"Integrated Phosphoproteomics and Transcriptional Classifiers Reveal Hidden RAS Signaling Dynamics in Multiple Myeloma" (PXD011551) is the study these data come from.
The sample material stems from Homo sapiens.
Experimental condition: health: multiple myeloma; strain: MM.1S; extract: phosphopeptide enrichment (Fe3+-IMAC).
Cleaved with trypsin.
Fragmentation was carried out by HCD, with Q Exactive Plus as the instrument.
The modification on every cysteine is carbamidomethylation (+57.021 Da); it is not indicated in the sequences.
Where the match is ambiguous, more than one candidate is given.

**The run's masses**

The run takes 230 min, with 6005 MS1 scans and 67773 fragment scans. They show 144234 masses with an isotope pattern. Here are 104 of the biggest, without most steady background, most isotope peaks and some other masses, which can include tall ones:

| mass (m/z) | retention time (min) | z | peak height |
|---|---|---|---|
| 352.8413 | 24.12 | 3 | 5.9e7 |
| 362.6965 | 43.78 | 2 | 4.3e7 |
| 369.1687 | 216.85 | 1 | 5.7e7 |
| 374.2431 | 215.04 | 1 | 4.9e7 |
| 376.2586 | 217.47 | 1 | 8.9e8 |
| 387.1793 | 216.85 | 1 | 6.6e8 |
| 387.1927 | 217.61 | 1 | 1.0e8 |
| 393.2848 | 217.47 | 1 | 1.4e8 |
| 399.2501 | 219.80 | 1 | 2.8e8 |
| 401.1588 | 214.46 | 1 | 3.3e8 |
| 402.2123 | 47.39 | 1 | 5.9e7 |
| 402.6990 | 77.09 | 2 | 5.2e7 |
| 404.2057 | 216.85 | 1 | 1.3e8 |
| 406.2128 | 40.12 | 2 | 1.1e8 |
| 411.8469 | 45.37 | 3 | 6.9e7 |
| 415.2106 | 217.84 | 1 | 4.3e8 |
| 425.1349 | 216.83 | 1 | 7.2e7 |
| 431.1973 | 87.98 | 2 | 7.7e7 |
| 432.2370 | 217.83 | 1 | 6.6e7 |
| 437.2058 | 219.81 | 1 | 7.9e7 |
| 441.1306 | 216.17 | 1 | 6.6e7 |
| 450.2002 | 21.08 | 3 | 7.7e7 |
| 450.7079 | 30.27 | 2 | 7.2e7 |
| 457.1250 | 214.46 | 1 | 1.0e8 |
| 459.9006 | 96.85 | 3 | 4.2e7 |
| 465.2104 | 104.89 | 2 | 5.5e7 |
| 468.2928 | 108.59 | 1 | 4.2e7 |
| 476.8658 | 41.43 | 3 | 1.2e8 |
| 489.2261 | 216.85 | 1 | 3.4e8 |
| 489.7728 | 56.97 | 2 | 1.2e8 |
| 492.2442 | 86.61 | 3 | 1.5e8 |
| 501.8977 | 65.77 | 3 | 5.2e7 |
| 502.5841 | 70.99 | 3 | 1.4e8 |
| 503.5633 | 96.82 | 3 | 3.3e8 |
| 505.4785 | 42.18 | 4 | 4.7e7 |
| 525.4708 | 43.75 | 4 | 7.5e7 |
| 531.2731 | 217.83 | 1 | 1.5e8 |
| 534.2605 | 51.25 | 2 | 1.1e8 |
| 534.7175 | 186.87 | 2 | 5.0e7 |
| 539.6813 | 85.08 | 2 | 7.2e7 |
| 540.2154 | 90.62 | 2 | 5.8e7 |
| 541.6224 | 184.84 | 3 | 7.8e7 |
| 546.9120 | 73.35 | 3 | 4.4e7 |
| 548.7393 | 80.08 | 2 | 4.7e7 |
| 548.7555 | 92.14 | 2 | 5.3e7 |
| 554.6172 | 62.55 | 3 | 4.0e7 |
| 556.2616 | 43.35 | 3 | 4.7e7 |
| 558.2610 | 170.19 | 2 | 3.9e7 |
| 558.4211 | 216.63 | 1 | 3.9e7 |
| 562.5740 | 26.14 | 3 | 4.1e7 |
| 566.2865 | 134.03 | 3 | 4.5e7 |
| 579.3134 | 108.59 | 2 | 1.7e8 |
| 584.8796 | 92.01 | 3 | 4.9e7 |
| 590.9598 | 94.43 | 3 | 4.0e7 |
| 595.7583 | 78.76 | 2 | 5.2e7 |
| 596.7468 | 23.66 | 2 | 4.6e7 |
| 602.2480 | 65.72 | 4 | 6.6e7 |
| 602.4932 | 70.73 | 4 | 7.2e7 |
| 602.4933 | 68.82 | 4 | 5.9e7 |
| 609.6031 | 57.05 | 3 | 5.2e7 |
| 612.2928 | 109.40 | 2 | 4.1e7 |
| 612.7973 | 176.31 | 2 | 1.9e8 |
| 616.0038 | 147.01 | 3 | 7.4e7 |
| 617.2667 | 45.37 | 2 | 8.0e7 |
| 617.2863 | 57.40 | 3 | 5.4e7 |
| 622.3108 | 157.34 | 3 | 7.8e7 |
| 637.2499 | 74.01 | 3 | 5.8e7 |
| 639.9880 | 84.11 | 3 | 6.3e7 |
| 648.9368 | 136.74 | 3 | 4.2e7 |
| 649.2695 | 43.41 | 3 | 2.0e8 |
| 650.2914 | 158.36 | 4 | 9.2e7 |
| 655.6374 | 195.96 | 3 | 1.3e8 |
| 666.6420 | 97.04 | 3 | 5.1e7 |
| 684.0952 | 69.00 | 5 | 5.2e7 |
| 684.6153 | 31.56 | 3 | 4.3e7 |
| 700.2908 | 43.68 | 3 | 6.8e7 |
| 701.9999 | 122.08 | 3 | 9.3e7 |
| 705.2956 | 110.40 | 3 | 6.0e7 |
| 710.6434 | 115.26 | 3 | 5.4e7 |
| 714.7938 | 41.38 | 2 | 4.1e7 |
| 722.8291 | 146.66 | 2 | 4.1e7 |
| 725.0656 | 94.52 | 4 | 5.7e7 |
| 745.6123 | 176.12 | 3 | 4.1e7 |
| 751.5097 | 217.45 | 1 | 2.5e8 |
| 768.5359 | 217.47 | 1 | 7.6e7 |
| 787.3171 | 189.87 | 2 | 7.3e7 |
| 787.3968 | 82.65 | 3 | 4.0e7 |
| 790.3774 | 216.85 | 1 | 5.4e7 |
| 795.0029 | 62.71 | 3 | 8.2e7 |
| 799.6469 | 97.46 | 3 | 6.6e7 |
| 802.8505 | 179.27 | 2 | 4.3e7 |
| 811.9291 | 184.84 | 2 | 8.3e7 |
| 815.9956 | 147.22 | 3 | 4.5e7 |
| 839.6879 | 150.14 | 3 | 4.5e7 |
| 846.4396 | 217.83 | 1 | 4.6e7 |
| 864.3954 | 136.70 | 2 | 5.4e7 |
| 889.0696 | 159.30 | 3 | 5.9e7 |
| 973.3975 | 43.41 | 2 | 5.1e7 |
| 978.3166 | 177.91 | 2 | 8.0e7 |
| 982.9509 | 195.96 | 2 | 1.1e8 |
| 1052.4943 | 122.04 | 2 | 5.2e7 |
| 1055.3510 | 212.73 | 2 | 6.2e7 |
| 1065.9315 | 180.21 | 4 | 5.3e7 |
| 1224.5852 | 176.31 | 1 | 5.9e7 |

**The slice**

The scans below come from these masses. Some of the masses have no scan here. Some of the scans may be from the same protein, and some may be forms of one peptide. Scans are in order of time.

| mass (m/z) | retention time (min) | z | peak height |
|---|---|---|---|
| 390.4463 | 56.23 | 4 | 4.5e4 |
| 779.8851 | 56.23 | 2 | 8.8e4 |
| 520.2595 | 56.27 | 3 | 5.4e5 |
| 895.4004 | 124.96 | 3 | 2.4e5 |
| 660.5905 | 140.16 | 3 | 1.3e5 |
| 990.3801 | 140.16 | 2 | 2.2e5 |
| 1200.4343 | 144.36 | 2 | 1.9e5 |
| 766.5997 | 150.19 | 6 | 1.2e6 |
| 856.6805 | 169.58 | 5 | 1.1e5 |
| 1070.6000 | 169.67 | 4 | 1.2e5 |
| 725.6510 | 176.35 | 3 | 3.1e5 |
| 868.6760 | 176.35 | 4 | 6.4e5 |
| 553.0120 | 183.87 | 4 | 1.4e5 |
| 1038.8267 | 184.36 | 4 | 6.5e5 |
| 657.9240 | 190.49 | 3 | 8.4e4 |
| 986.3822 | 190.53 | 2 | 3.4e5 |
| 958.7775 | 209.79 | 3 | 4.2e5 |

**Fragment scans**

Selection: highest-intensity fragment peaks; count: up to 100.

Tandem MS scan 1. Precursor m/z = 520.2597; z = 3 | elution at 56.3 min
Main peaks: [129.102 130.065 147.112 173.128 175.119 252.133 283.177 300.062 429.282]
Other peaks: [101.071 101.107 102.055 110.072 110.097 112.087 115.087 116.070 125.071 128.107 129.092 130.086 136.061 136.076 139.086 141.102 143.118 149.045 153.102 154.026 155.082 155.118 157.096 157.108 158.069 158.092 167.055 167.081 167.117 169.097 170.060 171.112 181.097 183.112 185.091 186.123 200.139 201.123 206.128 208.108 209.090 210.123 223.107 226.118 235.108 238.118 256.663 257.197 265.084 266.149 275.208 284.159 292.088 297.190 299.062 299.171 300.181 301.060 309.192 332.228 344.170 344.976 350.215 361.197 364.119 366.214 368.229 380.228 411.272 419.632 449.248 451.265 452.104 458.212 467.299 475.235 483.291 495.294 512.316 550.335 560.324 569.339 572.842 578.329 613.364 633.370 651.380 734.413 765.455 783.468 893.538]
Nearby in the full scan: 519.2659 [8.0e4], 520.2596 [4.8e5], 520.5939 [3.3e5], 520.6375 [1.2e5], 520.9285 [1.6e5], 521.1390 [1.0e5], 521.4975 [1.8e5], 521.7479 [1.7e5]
Proposed peptide: TVT[+79.9663]PAKAVTT[+79.9663]PGKK (prob. 95%)
Fragment ions: 173.128 -> a2; 129.102 -> y1-H2O; 429.282 -> y4; 283.177 -> internal PGK; 147.112 -> y1; 130.086 -> y1-NH3; 183.112 -> b2-H2O; 201.123 -> b2; 512.316 -> y5-H3PO4; 275.208 -> y2; 475.235 -> b9²⁺; 368.229 -> internal PAKA; 297.190 -> internal PAK; 284.159 -> b3-H3PO4; 651.380 -> b7-H3PO4; 613.364 -> y6-H3PO4; 257.197 -> y2-H2O; 467.299 -> internal PAKAV; 411.272 -> y4-H2O; 332.228 -> y3; 783.468 -> y8-H3PO4; 256.663 -> y5-H3PO4²⁺; 101.107 -> imm K

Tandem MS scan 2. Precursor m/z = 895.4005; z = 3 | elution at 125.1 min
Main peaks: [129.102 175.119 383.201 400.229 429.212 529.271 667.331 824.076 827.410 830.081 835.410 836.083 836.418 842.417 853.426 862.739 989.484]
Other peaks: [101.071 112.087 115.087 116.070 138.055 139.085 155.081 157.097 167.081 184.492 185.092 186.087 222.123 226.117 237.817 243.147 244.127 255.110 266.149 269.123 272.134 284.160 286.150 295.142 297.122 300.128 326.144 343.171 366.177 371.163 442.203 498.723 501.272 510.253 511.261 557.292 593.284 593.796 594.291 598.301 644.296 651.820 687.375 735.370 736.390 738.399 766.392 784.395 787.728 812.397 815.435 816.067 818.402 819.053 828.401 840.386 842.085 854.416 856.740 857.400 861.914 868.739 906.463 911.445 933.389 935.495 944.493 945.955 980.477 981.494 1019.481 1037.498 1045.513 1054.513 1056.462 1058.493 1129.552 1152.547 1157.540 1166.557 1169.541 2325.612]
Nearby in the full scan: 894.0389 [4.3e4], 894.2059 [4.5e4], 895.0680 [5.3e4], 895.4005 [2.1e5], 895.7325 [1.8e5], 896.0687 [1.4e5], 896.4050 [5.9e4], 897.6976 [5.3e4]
Proposed peptide: AGGGGAARS[+79.9663]VS[+79.9663]PSPSVLSEGRDEPQR (prob. 50%); else AGGGGAARS[+79.9663]VSPS[+79.9663]PSVLSEGRDEPQR (prob. 35%); else AGGGGAARSVS[+79.9663]PS[+79.9663]PSVLSEGRDEPQR (prob. 10%)
Localization is not certain.
Fragment ions for the first candidate: 400.229 -> y3; 175.119 -> y1; 827.410 -> y15²⁺; 529.271 -> y4; 429.212 -> y7²⁺; 862.739 -> p-H3PO4³⁺; 383.201 -> y3-NH3; 667.331 -> b9-H3PO4; 1056.462 -> y9-NH3; 598.301 -> b8; 861.914 -> y16-H3PO4²⁺; 1169.541 -> y10-NH3; 112.087 -> imm R-NH3; 735.370 -> y13²⁺; 818.402 -> y15-H2O²⁺; 766.392 -> b10-H3PO4; 933.389 -> b11-H3PO4; 511.261 -> y4-H2O; 911.445 -> y17-H3PO4²⁺; 840.386 -> y7-NH3; 266.149 -> internal PSV-H2O; 284.160 -> internal PSV; 286.150 -> y2-NH3; 593.796 -> y10²⁺; 300.128 -> b5; 644.296 -> y5; 186.087 -> b3; 272.134 -> a5; 343.171 -> a6; 101.071 -> a2; 371.163 -> b6; 442.203 -> b7

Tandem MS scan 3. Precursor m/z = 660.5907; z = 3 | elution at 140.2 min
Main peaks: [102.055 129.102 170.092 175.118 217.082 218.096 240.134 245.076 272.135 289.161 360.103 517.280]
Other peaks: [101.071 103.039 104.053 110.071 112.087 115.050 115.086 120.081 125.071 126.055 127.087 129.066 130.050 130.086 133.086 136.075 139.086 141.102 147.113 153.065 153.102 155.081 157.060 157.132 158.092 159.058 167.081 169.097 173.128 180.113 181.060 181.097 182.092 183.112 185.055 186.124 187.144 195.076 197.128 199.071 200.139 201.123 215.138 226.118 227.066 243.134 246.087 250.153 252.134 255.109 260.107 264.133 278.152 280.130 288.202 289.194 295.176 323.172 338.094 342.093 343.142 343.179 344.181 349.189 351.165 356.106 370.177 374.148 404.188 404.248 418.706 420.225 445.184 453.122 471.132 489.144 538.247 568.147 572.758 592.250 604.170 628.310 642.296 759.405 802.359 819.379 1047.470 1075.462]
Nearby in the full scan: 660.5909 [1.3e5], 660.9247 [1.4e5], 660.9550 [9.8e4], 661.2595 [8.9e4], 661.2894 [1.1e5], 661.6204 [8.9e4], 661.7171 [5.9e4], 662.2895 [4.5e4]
Proposed peptide: DEDEDEDEDEIEPAAMK (prob. 99%)
Fragment ions: 129.102 -> y1-H2O; 245.076 -> b2; 217.082 -> a2; 102.055 -> imm E; 240.134 -> internal PAA; 360.103 -> b3; 517.280 -> y5; 147.113 -> y1; 104.053 -> imm M; 227.066 -> b2-H2O; 278.152 -> y2; 130.086 -> y1-NH3; 471.132 -> b4-H2O; 349.189 -> y3; 342.093 -> b3-H2O; 489.144 -> b4; 628.310 -> y6-H2O; 420.225 -> y4; 604.170 -> b5; 759.405 -> y7

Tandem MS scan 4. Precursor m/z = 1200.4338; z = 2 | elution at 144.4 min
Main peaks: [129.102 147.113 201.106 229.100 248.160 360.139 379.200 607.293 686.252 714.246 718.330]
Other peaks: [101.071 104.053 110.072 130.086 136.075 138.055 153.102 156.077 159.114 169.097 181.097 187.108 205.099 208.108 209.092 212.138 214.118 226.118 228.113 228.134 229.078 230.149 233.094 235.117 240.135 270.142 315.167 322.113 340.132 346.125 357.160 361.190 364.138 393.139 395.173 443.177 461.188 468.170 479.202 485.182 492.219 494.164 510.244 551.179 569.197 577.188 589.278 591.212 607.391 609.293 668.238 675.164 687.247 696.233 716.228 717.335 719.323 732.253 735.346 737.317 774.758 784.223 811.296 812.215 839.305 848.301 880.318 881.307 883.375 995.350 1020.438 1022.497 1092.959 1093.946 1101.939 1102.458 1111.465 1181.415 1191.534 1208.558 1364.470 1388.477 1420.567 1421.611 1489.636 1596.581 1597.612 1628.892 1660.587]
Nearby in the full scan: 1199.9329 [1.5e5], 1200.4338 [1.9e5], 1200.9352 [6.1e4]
Proposed peptide: unknown

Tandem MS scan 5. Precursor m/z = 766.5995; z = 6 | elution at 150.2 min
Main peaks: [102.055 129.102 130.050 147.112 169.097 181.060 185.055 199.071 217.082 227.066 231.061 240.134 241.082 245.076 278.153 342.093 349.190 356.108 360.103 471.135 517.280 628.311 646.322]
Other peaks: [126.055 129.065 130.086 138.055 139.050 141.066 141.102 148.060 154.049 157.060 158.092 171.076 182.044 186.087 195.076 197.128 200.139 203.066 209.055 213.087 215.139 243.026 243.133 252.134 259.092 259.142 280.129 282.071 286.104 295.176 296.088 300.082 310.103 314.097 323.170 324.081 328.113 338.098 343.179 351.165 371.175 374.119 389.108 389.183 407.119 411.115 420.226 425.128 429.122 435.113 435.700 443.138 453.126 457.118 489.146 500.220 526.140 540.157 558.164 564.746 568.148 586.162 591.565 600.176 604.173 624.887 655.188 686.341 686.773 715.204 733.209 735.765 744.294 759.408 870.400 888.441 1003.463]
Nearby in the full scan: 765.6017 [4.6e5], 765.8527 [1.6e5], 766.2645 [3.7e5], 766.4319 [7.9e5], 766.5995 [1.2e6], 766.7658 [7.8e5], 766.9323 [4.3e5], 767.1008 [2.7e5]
Proposed peptide: NAKKEDS[+79.9663]DEEEDDDS[+79.9663]EEDEEDDEDEDEDEDEIEPAAMK isolated at M+2 (prob. 90%)
Fragment ions: 102.055 -> imm E; 517.280 -> y5; 129.102 -> y1-H2O; 240.134 -> internal PAA; 360.103 -> internal EDD; 342.093 -> internal EDD-H2O; 278.153 -> y2; 147.112 -> y1; 356.108 -> internal DEE-H2O; 628.311 -> y6-H2O; 349.190 -> y3; 646.322 -> y6; 158.092 -> a2; 374.119 -> internal DEE; 130.086 -> y1-NH3; 759.408 -> y7; 489.146 -> internal EEDD; 420.226 -> y4; 371.175 -> internal PAAM; 259.142 -> y5²⁺; 870.400 -> b8-H3PO4; 888.441 -> y8; 435.700 -> b8-H3PO4²⁺; 564.746 -> b10-H3PO4²⁺; 186.087 -> b2; 735.765 -> b12²⁺; 500.220 -> b9-H3PO4²⁺; 686.773 -> b12-H3PO4²⁺; 744.294 -> b13-H3PO4²⁺; 686.341 -> b6

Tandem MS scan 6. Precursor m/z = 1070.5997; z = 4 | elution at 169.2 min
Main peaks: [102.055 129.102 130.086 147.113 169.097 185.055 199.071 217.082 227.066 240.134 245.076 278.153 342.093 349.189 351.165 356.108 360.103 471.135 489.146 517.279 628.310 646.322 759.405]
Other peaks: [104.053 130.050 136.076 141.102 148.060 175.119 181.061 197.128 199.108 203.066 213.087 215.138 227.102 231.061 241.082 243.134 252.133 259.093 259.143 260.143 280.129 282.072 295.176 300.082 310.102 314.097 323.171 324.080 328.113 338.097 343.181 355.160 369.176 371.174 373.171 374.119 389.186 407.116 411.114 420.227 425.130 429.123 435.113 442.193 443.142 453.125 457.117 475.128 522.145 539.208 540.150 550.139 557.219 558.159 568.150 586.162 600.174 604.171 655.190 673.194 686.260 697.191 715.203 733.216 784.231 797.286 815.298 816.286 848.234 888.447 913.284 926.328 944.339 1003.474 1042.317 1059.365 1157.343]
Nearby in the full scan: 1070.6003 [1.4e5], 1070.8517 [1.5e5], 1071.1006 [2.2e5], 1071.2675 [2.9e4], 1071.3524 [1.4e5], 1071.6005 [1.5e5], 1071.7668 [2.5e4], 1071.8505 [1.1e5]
Relative to scan 3, the neutral mass is about 2299.62 Da heavier. Shared peaks include that scan's y1, y2, y3, y4, y5 and y7.
Proposed peptide: KEDS[+79.9663]DEEEDDDS[+79.9663]EEDEEDDEDEDEDEDEIEPAAMK (prob. 90%)
Fragment ions: 517.279 -> y5; 240.134 -> b2-H2O; 102.055 -> imm E; 360.103 -> internal EDD; 129.102 -> y1-H2O; 278.153 -> y2; 646.322 -> y6; 349.189 -> y3; 628.310 -> y6-H2O; 342.093 -> internal EDD-H2O; 147.113 -> y1; 356.108 -> internal DEE-H2O; 759.405 -> y7; 489.146 -> internal EEDD; 130.086 -> y1-NH3; 374.119 -> internal DEE; 557.219 -> b5-H3PO4; 686.260 -> b6-H3PO4; 420.227 -> y4; 371.174 -> internal PAAM; 1003.474 -> y9; 259.143 -> y5²⁺; 913.284 -> b7; 655.190 -> b5; 888.447 -> y8; 784.231 -> b6; 373.171 -> b3; 944.339 -> b8-H3PO4; 815.298 -> b7-H3PO4; 260.143 -> y2-H2O; 1042.317 -> b8; 369.176 -> internal EPAA; 442.193 -> b4-H3PO4; 1059.365 -> b9-H3PO4; 104.053 -> imm M; 1157.343 -> b9; 475.128 -> internal EDDD; 355.160 -> b3-H2O

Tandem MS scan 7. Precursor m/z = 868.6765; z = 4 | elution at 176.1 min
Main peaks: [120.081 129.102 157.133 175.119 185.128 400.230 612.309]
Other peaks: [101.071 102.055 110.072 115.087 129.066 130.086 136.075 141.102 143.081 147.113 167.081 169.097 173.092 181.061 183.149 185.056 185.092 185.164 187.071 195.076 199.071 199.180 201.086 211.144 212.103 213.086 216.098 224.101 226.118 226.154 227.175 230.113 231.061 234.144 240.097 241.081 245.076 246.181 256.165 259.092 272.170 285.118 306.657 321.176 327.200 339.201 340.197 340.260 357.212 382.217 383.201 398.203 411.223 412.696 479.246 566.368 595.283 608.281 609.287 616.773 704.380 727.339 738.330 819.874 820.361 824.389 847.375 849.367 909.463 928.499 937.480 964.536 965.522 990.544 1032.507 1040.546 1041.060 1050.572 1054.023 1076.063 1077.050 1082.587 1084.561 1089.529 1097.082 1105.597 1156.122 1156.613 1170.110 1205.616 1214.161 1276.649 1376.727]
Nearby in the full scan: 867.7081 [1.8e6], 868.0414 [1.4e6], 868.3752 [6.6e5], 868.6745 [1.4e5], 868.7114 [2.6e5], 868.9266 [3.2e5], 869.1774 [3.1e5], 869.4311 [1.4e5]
Proposed peptide: LAAAEETAVS[+79.9663]PRKS[+79.9663]PRPAGPQLFLPDPDPQR (prob. 55%); else LAAAEET[+79.9663]AVS[+79.9663]PRKSPRPAGPQLFLPDPDPQR (prob. 15%); else LAAAEET[+79.9663]AVSPRKS[+79.9663]PRPAGPQLFLPDPDPQR (prob. 15%)
Localization is not certain.
Fragment ions for the first candidate: 400.230 -> y3; 612.309 -> y5; 185.128 -> b2; 120.081 -> imm F; 157.133 -> a2; 175.119 -> y1; 256.165 -> b3; 213.086 -> internal PD; 824.389 -> y7; 185.092 -> internal PD-CO; 383.201 -> y3-NH3; 102.055 -> imm E; 226.118 -> internal PQ; 143.081 -> internal AA; 115.087 -> internal AA-CO; 101.071 -> imm Q; 201.086 -> internal AE; 241.081 -> internal EE-H2O; 211.144 -> internal LP; 412.696 -> y7²⁺; 129.066 -> internal AG; 259.092 -> internal EE; 1089.529 -> y19-H2O²⁺; 595.283 -> y5-NH3; 306.657 -> y5²⁺; 327.200 -> b4; 141.102 -> internal PA-CO; 169.097 -> internal PA; 339.201 -> internal PQL; 183.149 -> internal LP-CO; 173.092 -> internal TA; 382.217 -> y3-H2O; 937.480 -> y8; 727.339 -> y6

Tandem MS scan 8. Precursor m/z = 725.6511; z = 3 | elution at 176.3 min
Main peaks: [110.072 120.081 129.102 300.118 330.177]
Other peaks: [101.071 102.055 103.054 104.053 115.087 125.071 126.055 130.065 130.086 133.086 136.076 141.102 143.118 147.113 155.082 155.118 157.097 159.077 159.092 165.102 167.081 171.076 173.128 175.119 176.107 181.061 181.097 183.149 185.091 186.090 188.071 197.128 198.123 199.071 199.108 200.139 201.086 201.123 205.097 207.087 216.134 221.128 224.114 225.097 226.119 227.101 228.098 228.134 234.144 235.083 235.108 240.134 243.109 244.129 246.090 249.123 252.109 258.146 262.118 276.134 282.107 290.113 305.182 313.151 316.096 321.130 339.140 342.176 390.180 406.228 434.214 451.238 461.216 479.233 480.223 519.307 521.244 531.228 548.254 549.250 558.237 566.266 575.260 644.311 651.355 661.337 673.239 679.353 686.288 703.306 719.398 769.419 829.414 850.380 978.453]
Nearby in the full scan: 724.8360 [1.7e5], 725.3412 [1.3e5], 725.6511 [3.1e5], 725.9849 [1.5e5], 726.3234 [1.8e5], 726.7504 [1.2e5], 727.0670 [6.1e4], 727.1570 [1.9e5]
Proposed peptide: NLNHSLPSDFTFQNMNS[+79.9663]K isolated at M+1 (prob. 90%)
Fragment ions: 120.081 -> imm F; 129.102 -> y1-H2O; 110.072 -> imm H; 330.177 -> y3-H3PO4; 300.118 -> internal PSD; 679.353 -> b6; 566.266 -> b5; 216.134 -> y2-H3PO4; 221.128 -> internal FT-CO; 661.337 -> b6-H2O; 575.260 -> y5-H3PO4; 200.139 -> a2; 479.233 -> b4; 225.097 -> internal HS; 282.107 -> internal PSD-H2O; 101.071 -> imm Q; 548.254 -> b5-H2O; 147.113 -> y1; 185.091 -> internal PS; 461.216 -> y4-H3PO4; 167.081 -> internal PS-H2O; 228.134 -> b2; 130.086 -> y1-NH3; 201.123 -> internal SL; 252.109 -> internal NH; 850.380 -> y7-H3PO4; 276.134 -> internal FQ; 978.453 -> b9; 157.097 -> internal PS-CO; 321.130 -> internal NHS-H2O; 549.250 -> b5-NH3; 207.087 -> internal HS-H2O; 104.053 -> imm M; 451.238 -> a4; 224.114 -> internal NH-CO; 703.306 -> y6-H3PO4; 173.128 -> internal SL-CO; 249.123 -> internal FT; 246.090 -> internal NM; 651.355 -> a6; 243.109 -> internal QN; 673.239 -> y5; 342.176 -> b3; 339.140 -> internal NHS

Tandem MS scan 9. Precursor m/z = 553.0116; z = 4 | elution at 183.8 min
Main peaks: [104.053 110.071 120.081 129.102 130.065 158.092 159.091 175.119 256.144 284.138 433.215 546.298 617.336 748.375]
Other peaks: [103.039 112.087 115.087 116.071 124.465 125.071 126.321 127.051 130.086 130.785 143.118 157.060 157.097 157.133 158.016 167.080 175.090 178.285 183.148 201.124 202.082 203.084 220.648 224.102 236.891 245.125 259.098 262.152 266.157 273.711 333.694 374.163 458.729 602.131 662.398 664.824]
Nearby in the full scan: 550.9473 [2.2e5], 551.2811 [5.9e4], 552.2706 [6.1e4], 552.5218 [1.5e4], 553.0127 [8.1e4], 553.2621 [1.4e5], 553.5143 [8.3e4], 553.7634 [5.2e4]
Proposed peptide: HKSSLNSS[+79.9663]PWSGLMALGNSR (prob. 30%); else HKS[+79.9663]SLNSSPWSGLMALGNSR (prob. 25%); else HKSS[+79.9663]LNSSPWSGLMALGNSR (prob. 20%); else HKSSLNS[+79.9663]SPWSGLMALGNSR (prob. 10%); else other (prob. 15%)
Localization is not certain.
Fragment ions for the first candidate: 433.215 -> y4; 546.298 -> y5; 617.336 -> y6; 110.071 -> imm H; 175.119 -> y1; 104.053 -> imm M; 748.375 -> y7; 159.091 -> imm W; 284.138 -> internal PW; 256.144 -> internal PW-CO; 158.092 -> y1-NH3; 203.084 -> internal MA; 175.090 -> internal MA-CO; 201.124 -> internal SL; 245.125 -> y2-NH3; 112.087 -> imm R-NH3; 262.152 -> y2; 202.082 -> internal NS; 125.071 -> b2-NH3²⁺

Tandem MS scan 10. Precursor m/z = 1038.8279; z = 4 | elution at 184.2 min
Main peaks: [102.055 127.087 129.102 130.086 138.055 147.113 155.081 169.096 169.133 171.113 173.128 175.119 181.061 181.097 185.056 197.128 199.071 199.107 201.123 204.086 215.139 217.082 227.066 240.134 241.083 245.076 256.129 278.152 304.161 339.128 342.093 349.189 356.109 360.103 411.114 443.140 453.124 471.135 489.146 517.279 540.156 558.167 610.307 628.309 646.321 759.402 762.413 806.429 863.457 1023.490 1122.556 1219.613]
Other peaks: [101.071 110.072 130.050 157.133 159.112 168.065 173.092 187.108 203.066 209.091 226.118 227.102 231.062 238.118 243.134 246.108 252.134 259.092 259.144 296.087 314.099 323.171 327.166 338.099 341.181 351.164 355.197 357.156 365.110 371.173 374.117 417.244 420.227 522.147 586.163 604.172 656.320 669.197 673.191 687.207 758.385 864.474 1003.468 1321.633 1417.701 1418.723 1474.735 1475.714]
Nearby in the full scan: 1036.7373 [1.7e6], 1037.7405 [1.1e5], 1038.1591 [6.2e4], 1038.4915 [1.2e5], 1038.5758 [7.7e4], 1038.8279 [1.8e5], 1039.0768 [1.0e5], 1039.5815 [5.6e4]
Proposed peptide: EDS[+79.9663]DEEEDDDS[+79.9663]EEDEEDDEDEDEDEDEIEPAAMK isolated at M+1 (prob. 90%)
Fragment ions: 517.279 -> y5; 245.076 -> b2; 102.055 -> a1; 240.134 -> internal PAA; 129.102 -> y1-H2O; 227.066 -> b2-H2O; 360.103 -> internal EDD; 217.082 -> a2; 278.152 -> y2; 646.321 -> y6; 349.189 -> y3; 342.093 -> internal EDD-H2O; 147.113 -> y1; 356.109 -> internal DEE-H2O; 759.402 -> y7; 489.146 -> internal EEDD; 628.309 -> y6-H2O; 130.086 -> y1-NH3; 558.167 -> b5-H3PO4; 374.117 -> internal DEE; 420.227 -> y4; 314.099 -> b3-H3PO4; 371.173 -> internal PAAM; 687.207 -> b6-H3PO4; 259.144 -> y5²⁺; 1003.468 -> y9

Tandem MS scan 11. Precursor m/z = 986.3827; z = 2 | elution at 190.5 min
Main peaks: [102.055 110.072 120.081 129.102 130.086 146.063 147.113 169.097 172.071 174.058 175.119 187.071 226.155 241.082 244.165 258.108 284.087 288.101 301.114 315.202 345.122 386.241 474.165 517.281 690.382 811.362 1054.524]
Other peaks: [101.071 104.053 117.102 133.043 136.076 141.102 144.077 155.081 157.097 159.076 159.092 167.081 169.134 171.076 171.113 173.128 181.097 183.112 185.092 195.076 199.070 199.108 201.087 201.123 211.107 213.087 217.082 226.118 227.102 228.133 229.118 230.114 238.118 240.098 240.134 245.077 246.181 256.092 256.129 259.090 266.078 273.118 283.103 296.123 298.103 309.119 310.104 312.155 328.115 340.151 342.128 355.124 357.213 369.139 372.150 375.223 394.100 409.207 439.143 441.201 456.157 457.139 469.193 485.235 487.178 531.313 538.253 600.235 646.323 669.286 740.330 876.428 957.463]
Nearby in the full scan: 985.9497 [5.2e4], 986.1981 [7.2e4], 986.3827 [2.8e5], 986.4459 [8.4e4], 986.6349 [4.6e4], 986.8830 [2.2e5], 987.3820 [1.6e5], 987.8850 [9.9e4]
Proposed peptide: [+42.0106]-MNGEADCPT[+79.9663]DLEMAAPK (prob. 99%)
Fragment ions: 244.165 -> y2; 129.102 -> y1-H2O; 174.058 -> b1; 315.202 -> y3; 147.113 -> y1; 345.122 -> b3; 288.101 -> b2; 301.114 -> internal NGE; 146.063 -> a1; 1054.524 -> y10-H3PO4; 130.086 -> y1-NH3; 226.155 -> y2-H2O; 517.281 -> y5; 258.108 -> internal GEA; 102.055 -> imm E; 386.241 -> y4; 474.165 -> b4; 104.053 -> imm M; 457.139 -> b4-NH3; 456.157 -> b4-H2O; 957.463 -> y9-H3PO4; 646.323 -> y6; 133.043 -> imm C(cam); 240.098 -> internal GEA-H2O; 394.100 -> internal PT[+79.9663]D; 240.134 -> internal AAP; 372.150 -> internal NGEA; 283.103 -> internal NGE-H2O

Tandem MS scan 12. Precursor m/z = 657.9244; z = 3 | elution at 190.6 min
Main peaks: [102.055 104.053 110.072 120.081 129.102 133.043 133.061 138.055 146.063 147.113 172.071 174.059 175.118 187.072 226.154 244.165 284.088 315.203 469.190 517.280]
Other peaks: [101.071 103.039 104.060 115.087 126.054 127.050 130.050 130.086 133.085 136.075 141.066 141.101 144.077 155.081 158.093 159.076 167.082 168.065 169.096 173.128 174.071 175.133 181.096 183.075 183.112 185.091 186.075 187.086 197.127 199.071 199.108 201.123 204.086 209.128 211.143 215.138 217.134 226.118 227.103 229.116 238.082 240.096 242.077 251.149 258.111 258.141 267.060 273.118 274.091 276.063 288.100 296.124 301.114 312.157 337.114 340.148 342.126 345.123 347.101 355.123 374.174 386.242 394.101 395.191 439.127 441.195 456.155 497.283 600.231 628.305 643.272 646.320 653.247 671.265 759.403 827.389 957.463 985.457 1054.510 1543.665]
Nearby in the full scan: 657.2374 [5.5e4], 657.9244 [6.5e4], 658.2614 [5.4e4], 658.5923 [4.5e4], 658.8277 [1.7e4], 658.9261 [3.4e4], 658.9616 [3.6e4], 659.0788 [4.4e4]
Same neutral mass as scan 11, at another charge and at about the same time. Shared peaks include that scan's b2, b3, y1, y2, y3, y4, y5 and y6.
Proposed peptide: [+42.0106]-MNGEADCPT[+79.9663]DLEMAAPK (prob. 99%)
Fragment ions: 244.165 -> y2; 146.063 -> a1; 104.053 -> imm M; 129.102 -> y1-H2O; 174.059 -> b1; 133.043 -> imm C(cam); 147.113 -> y1; 102.055 -> imm E; 315.203 -> y3; 226.154 -> y2-H2O; 517.280 -> y5; 130.086 -> y1-NH3; 288.100 -> b2; 646.320 -> y6; 1054.510 -> y10-H3PO4; 301.114 -> internal NGE; 386.242 -> y4; 347.101 -> internal ADC; 345.123 -> b3; 957.463 -> y9-H3PO4; 456.155 -> b4-H2O; 759.403 -> y7; 628.305 -> y6-H2O; 394.101 -> internal PT[+79.9663]D; 374.174 -> internal LEM

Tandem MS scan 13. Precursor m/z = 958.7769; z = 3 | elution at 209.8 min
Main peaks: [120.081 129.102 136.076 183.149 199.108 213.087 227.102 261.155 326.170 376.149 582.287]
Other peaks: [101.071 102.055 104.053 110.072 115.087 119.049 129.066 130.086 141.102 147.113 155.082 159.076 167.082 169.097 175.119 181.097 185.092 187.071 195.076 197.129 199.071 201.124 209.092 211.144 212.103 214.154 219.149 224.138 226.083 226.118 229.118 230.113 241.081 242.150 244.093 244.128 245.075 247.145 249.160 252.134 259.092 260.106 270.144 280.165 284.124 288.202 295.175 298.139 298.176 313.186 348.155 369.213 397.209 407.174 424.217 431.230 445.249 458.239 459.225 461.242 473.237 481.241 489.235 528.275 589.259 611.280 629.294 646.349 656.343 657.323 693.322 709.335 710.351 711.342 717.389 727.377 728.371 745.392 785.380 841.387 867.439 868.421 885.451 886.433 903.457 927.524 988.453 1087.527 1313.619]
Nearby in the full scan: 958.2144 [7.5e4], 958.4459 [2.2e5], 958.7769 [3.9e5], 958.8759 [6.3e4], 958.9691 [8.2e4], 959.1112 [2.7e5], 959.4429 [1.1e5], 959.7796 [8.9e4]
Proposed peptide: QLAY[+79.9663]STVGTPDYIAPEVFMQTGYNK isolated at M+1 (prob. 90%)
Fragment ions: 136.076 -> imm Y; 326.170 -> internal PEV; 129.102 -> y1-H2O; 376.149 -> internal PDY; 120.081 -> imm F; 582.287 -> y5; 261.155 -> y2; 1313.619 -> y11; 481.241 -> y4; 988.453 -> y8; 841.387 -> y7; 710.351 -> y6; 147.113 -> y1; 298.139 -> internal APE; 102.055 -> imm E; 242.150 -> b2; 313.186 -> b3; 101.071 -> a1; 473.237 -> internal PEVF; 693.322 -> y6-NH3; 244.128 -> y2-NH3; 130.086 -> y1-NH3; 1087.527 -> y9; 214.154 -> a2; 224.138 -> b2-H2O; 424.217 -> y3; 407.174 -> internal FMQ; 104.053 -> imm M; 397.209 -> internal APEV; 657.323 -> internal PDYIAP; 489.235 -> internal PDYI; 295.175 -> b3-H2O

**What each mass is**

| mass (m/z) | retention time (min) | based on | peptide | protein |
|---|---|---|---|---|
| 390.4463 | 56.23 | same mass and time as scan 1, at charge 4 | TVT[+79.9663]PAKAVTT[+79.9663]PGKK | NCL |
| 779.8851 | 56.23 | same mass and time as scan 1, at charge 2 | TVT[+79.9663]PAKAVTT[+79.9663]PGKK | NCL |
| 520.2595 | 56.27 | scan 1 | TVT[+79.9663]PAKAVTT[+79.9663]PGKK | NCL |
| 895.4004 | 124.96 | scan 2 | AGGGGAARS[+79.9663]VS[+79.9663]PSPSVLSEGRDEPQR (site uncertain) | CADPS2 |
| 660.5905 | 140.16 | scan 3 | DEDEDEDEDEIEPAAMK | NCL |
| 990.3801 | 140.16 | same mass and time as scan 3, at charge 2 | DEDEDEDEDEIEPAAMK | NCL |
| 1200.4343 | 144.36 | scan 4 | not assigned | - |
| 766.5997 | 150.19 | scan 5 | NAKKEDS[+79.9663]DEEEDDDS[+79.9663]EEDEEDDEDEDEDEDEIEPAAMK isolated at M+2 | NCL |
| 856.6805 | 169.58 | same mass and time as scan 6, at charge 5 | KEDS[+79.9663]DEEEDDDS[+79.9663]EEDEEDDEDEDEDEDEIEPAAMK | NCL |
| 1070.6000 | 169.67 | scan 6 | KEDS[+79.9663]DEEEDDDS[+79.9663]EEDEEDDEDEDEDEDEIEPAAMK | NCL |
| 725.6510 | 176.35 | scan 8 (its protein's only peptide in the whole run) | NLNHSLPSDFTFQNMNS[+79.9663]K isolated at M+1 | STK38 (rests on one peptide) |
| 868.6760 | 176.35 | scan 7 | LAAAEETAVS[+79.9663]PRKS[+79.9663]PRPAGPQLFLPDPDPQR (site uncertain) | PAXX |
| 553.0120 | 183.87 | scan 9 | HKSSLNSS[+79.9663]PWSGLMALGNSR (site uncertain) | STT3B |
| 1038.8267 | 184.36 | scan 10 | EDS[+79.9663]DEEEDDDS[+79.9663]EEDEEDDEDEDEDEDEIEPAAMK isolated at M+1 | NCL |
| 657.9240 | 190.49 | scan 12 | [+42.0106]-MNGEADCPT[+79.9663]DLEMAAPK | UBTF |
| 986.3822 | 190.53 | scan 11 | [+42.0106]-MNGEADCPT[+79.9663]DLEMAAPK | UBTF |
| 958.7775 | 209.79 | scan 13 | QLAY[+79.9663]STVGTPDYIAPEVFMQTGYNK isolated at M+1 | - |

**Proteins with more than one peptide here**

- Scans 1, 3, 5, 6 and 10: 5 peptides of Nucleolin (NCL, P19338). These scans cover residues 97-110 and 139-176 of its 710 residues.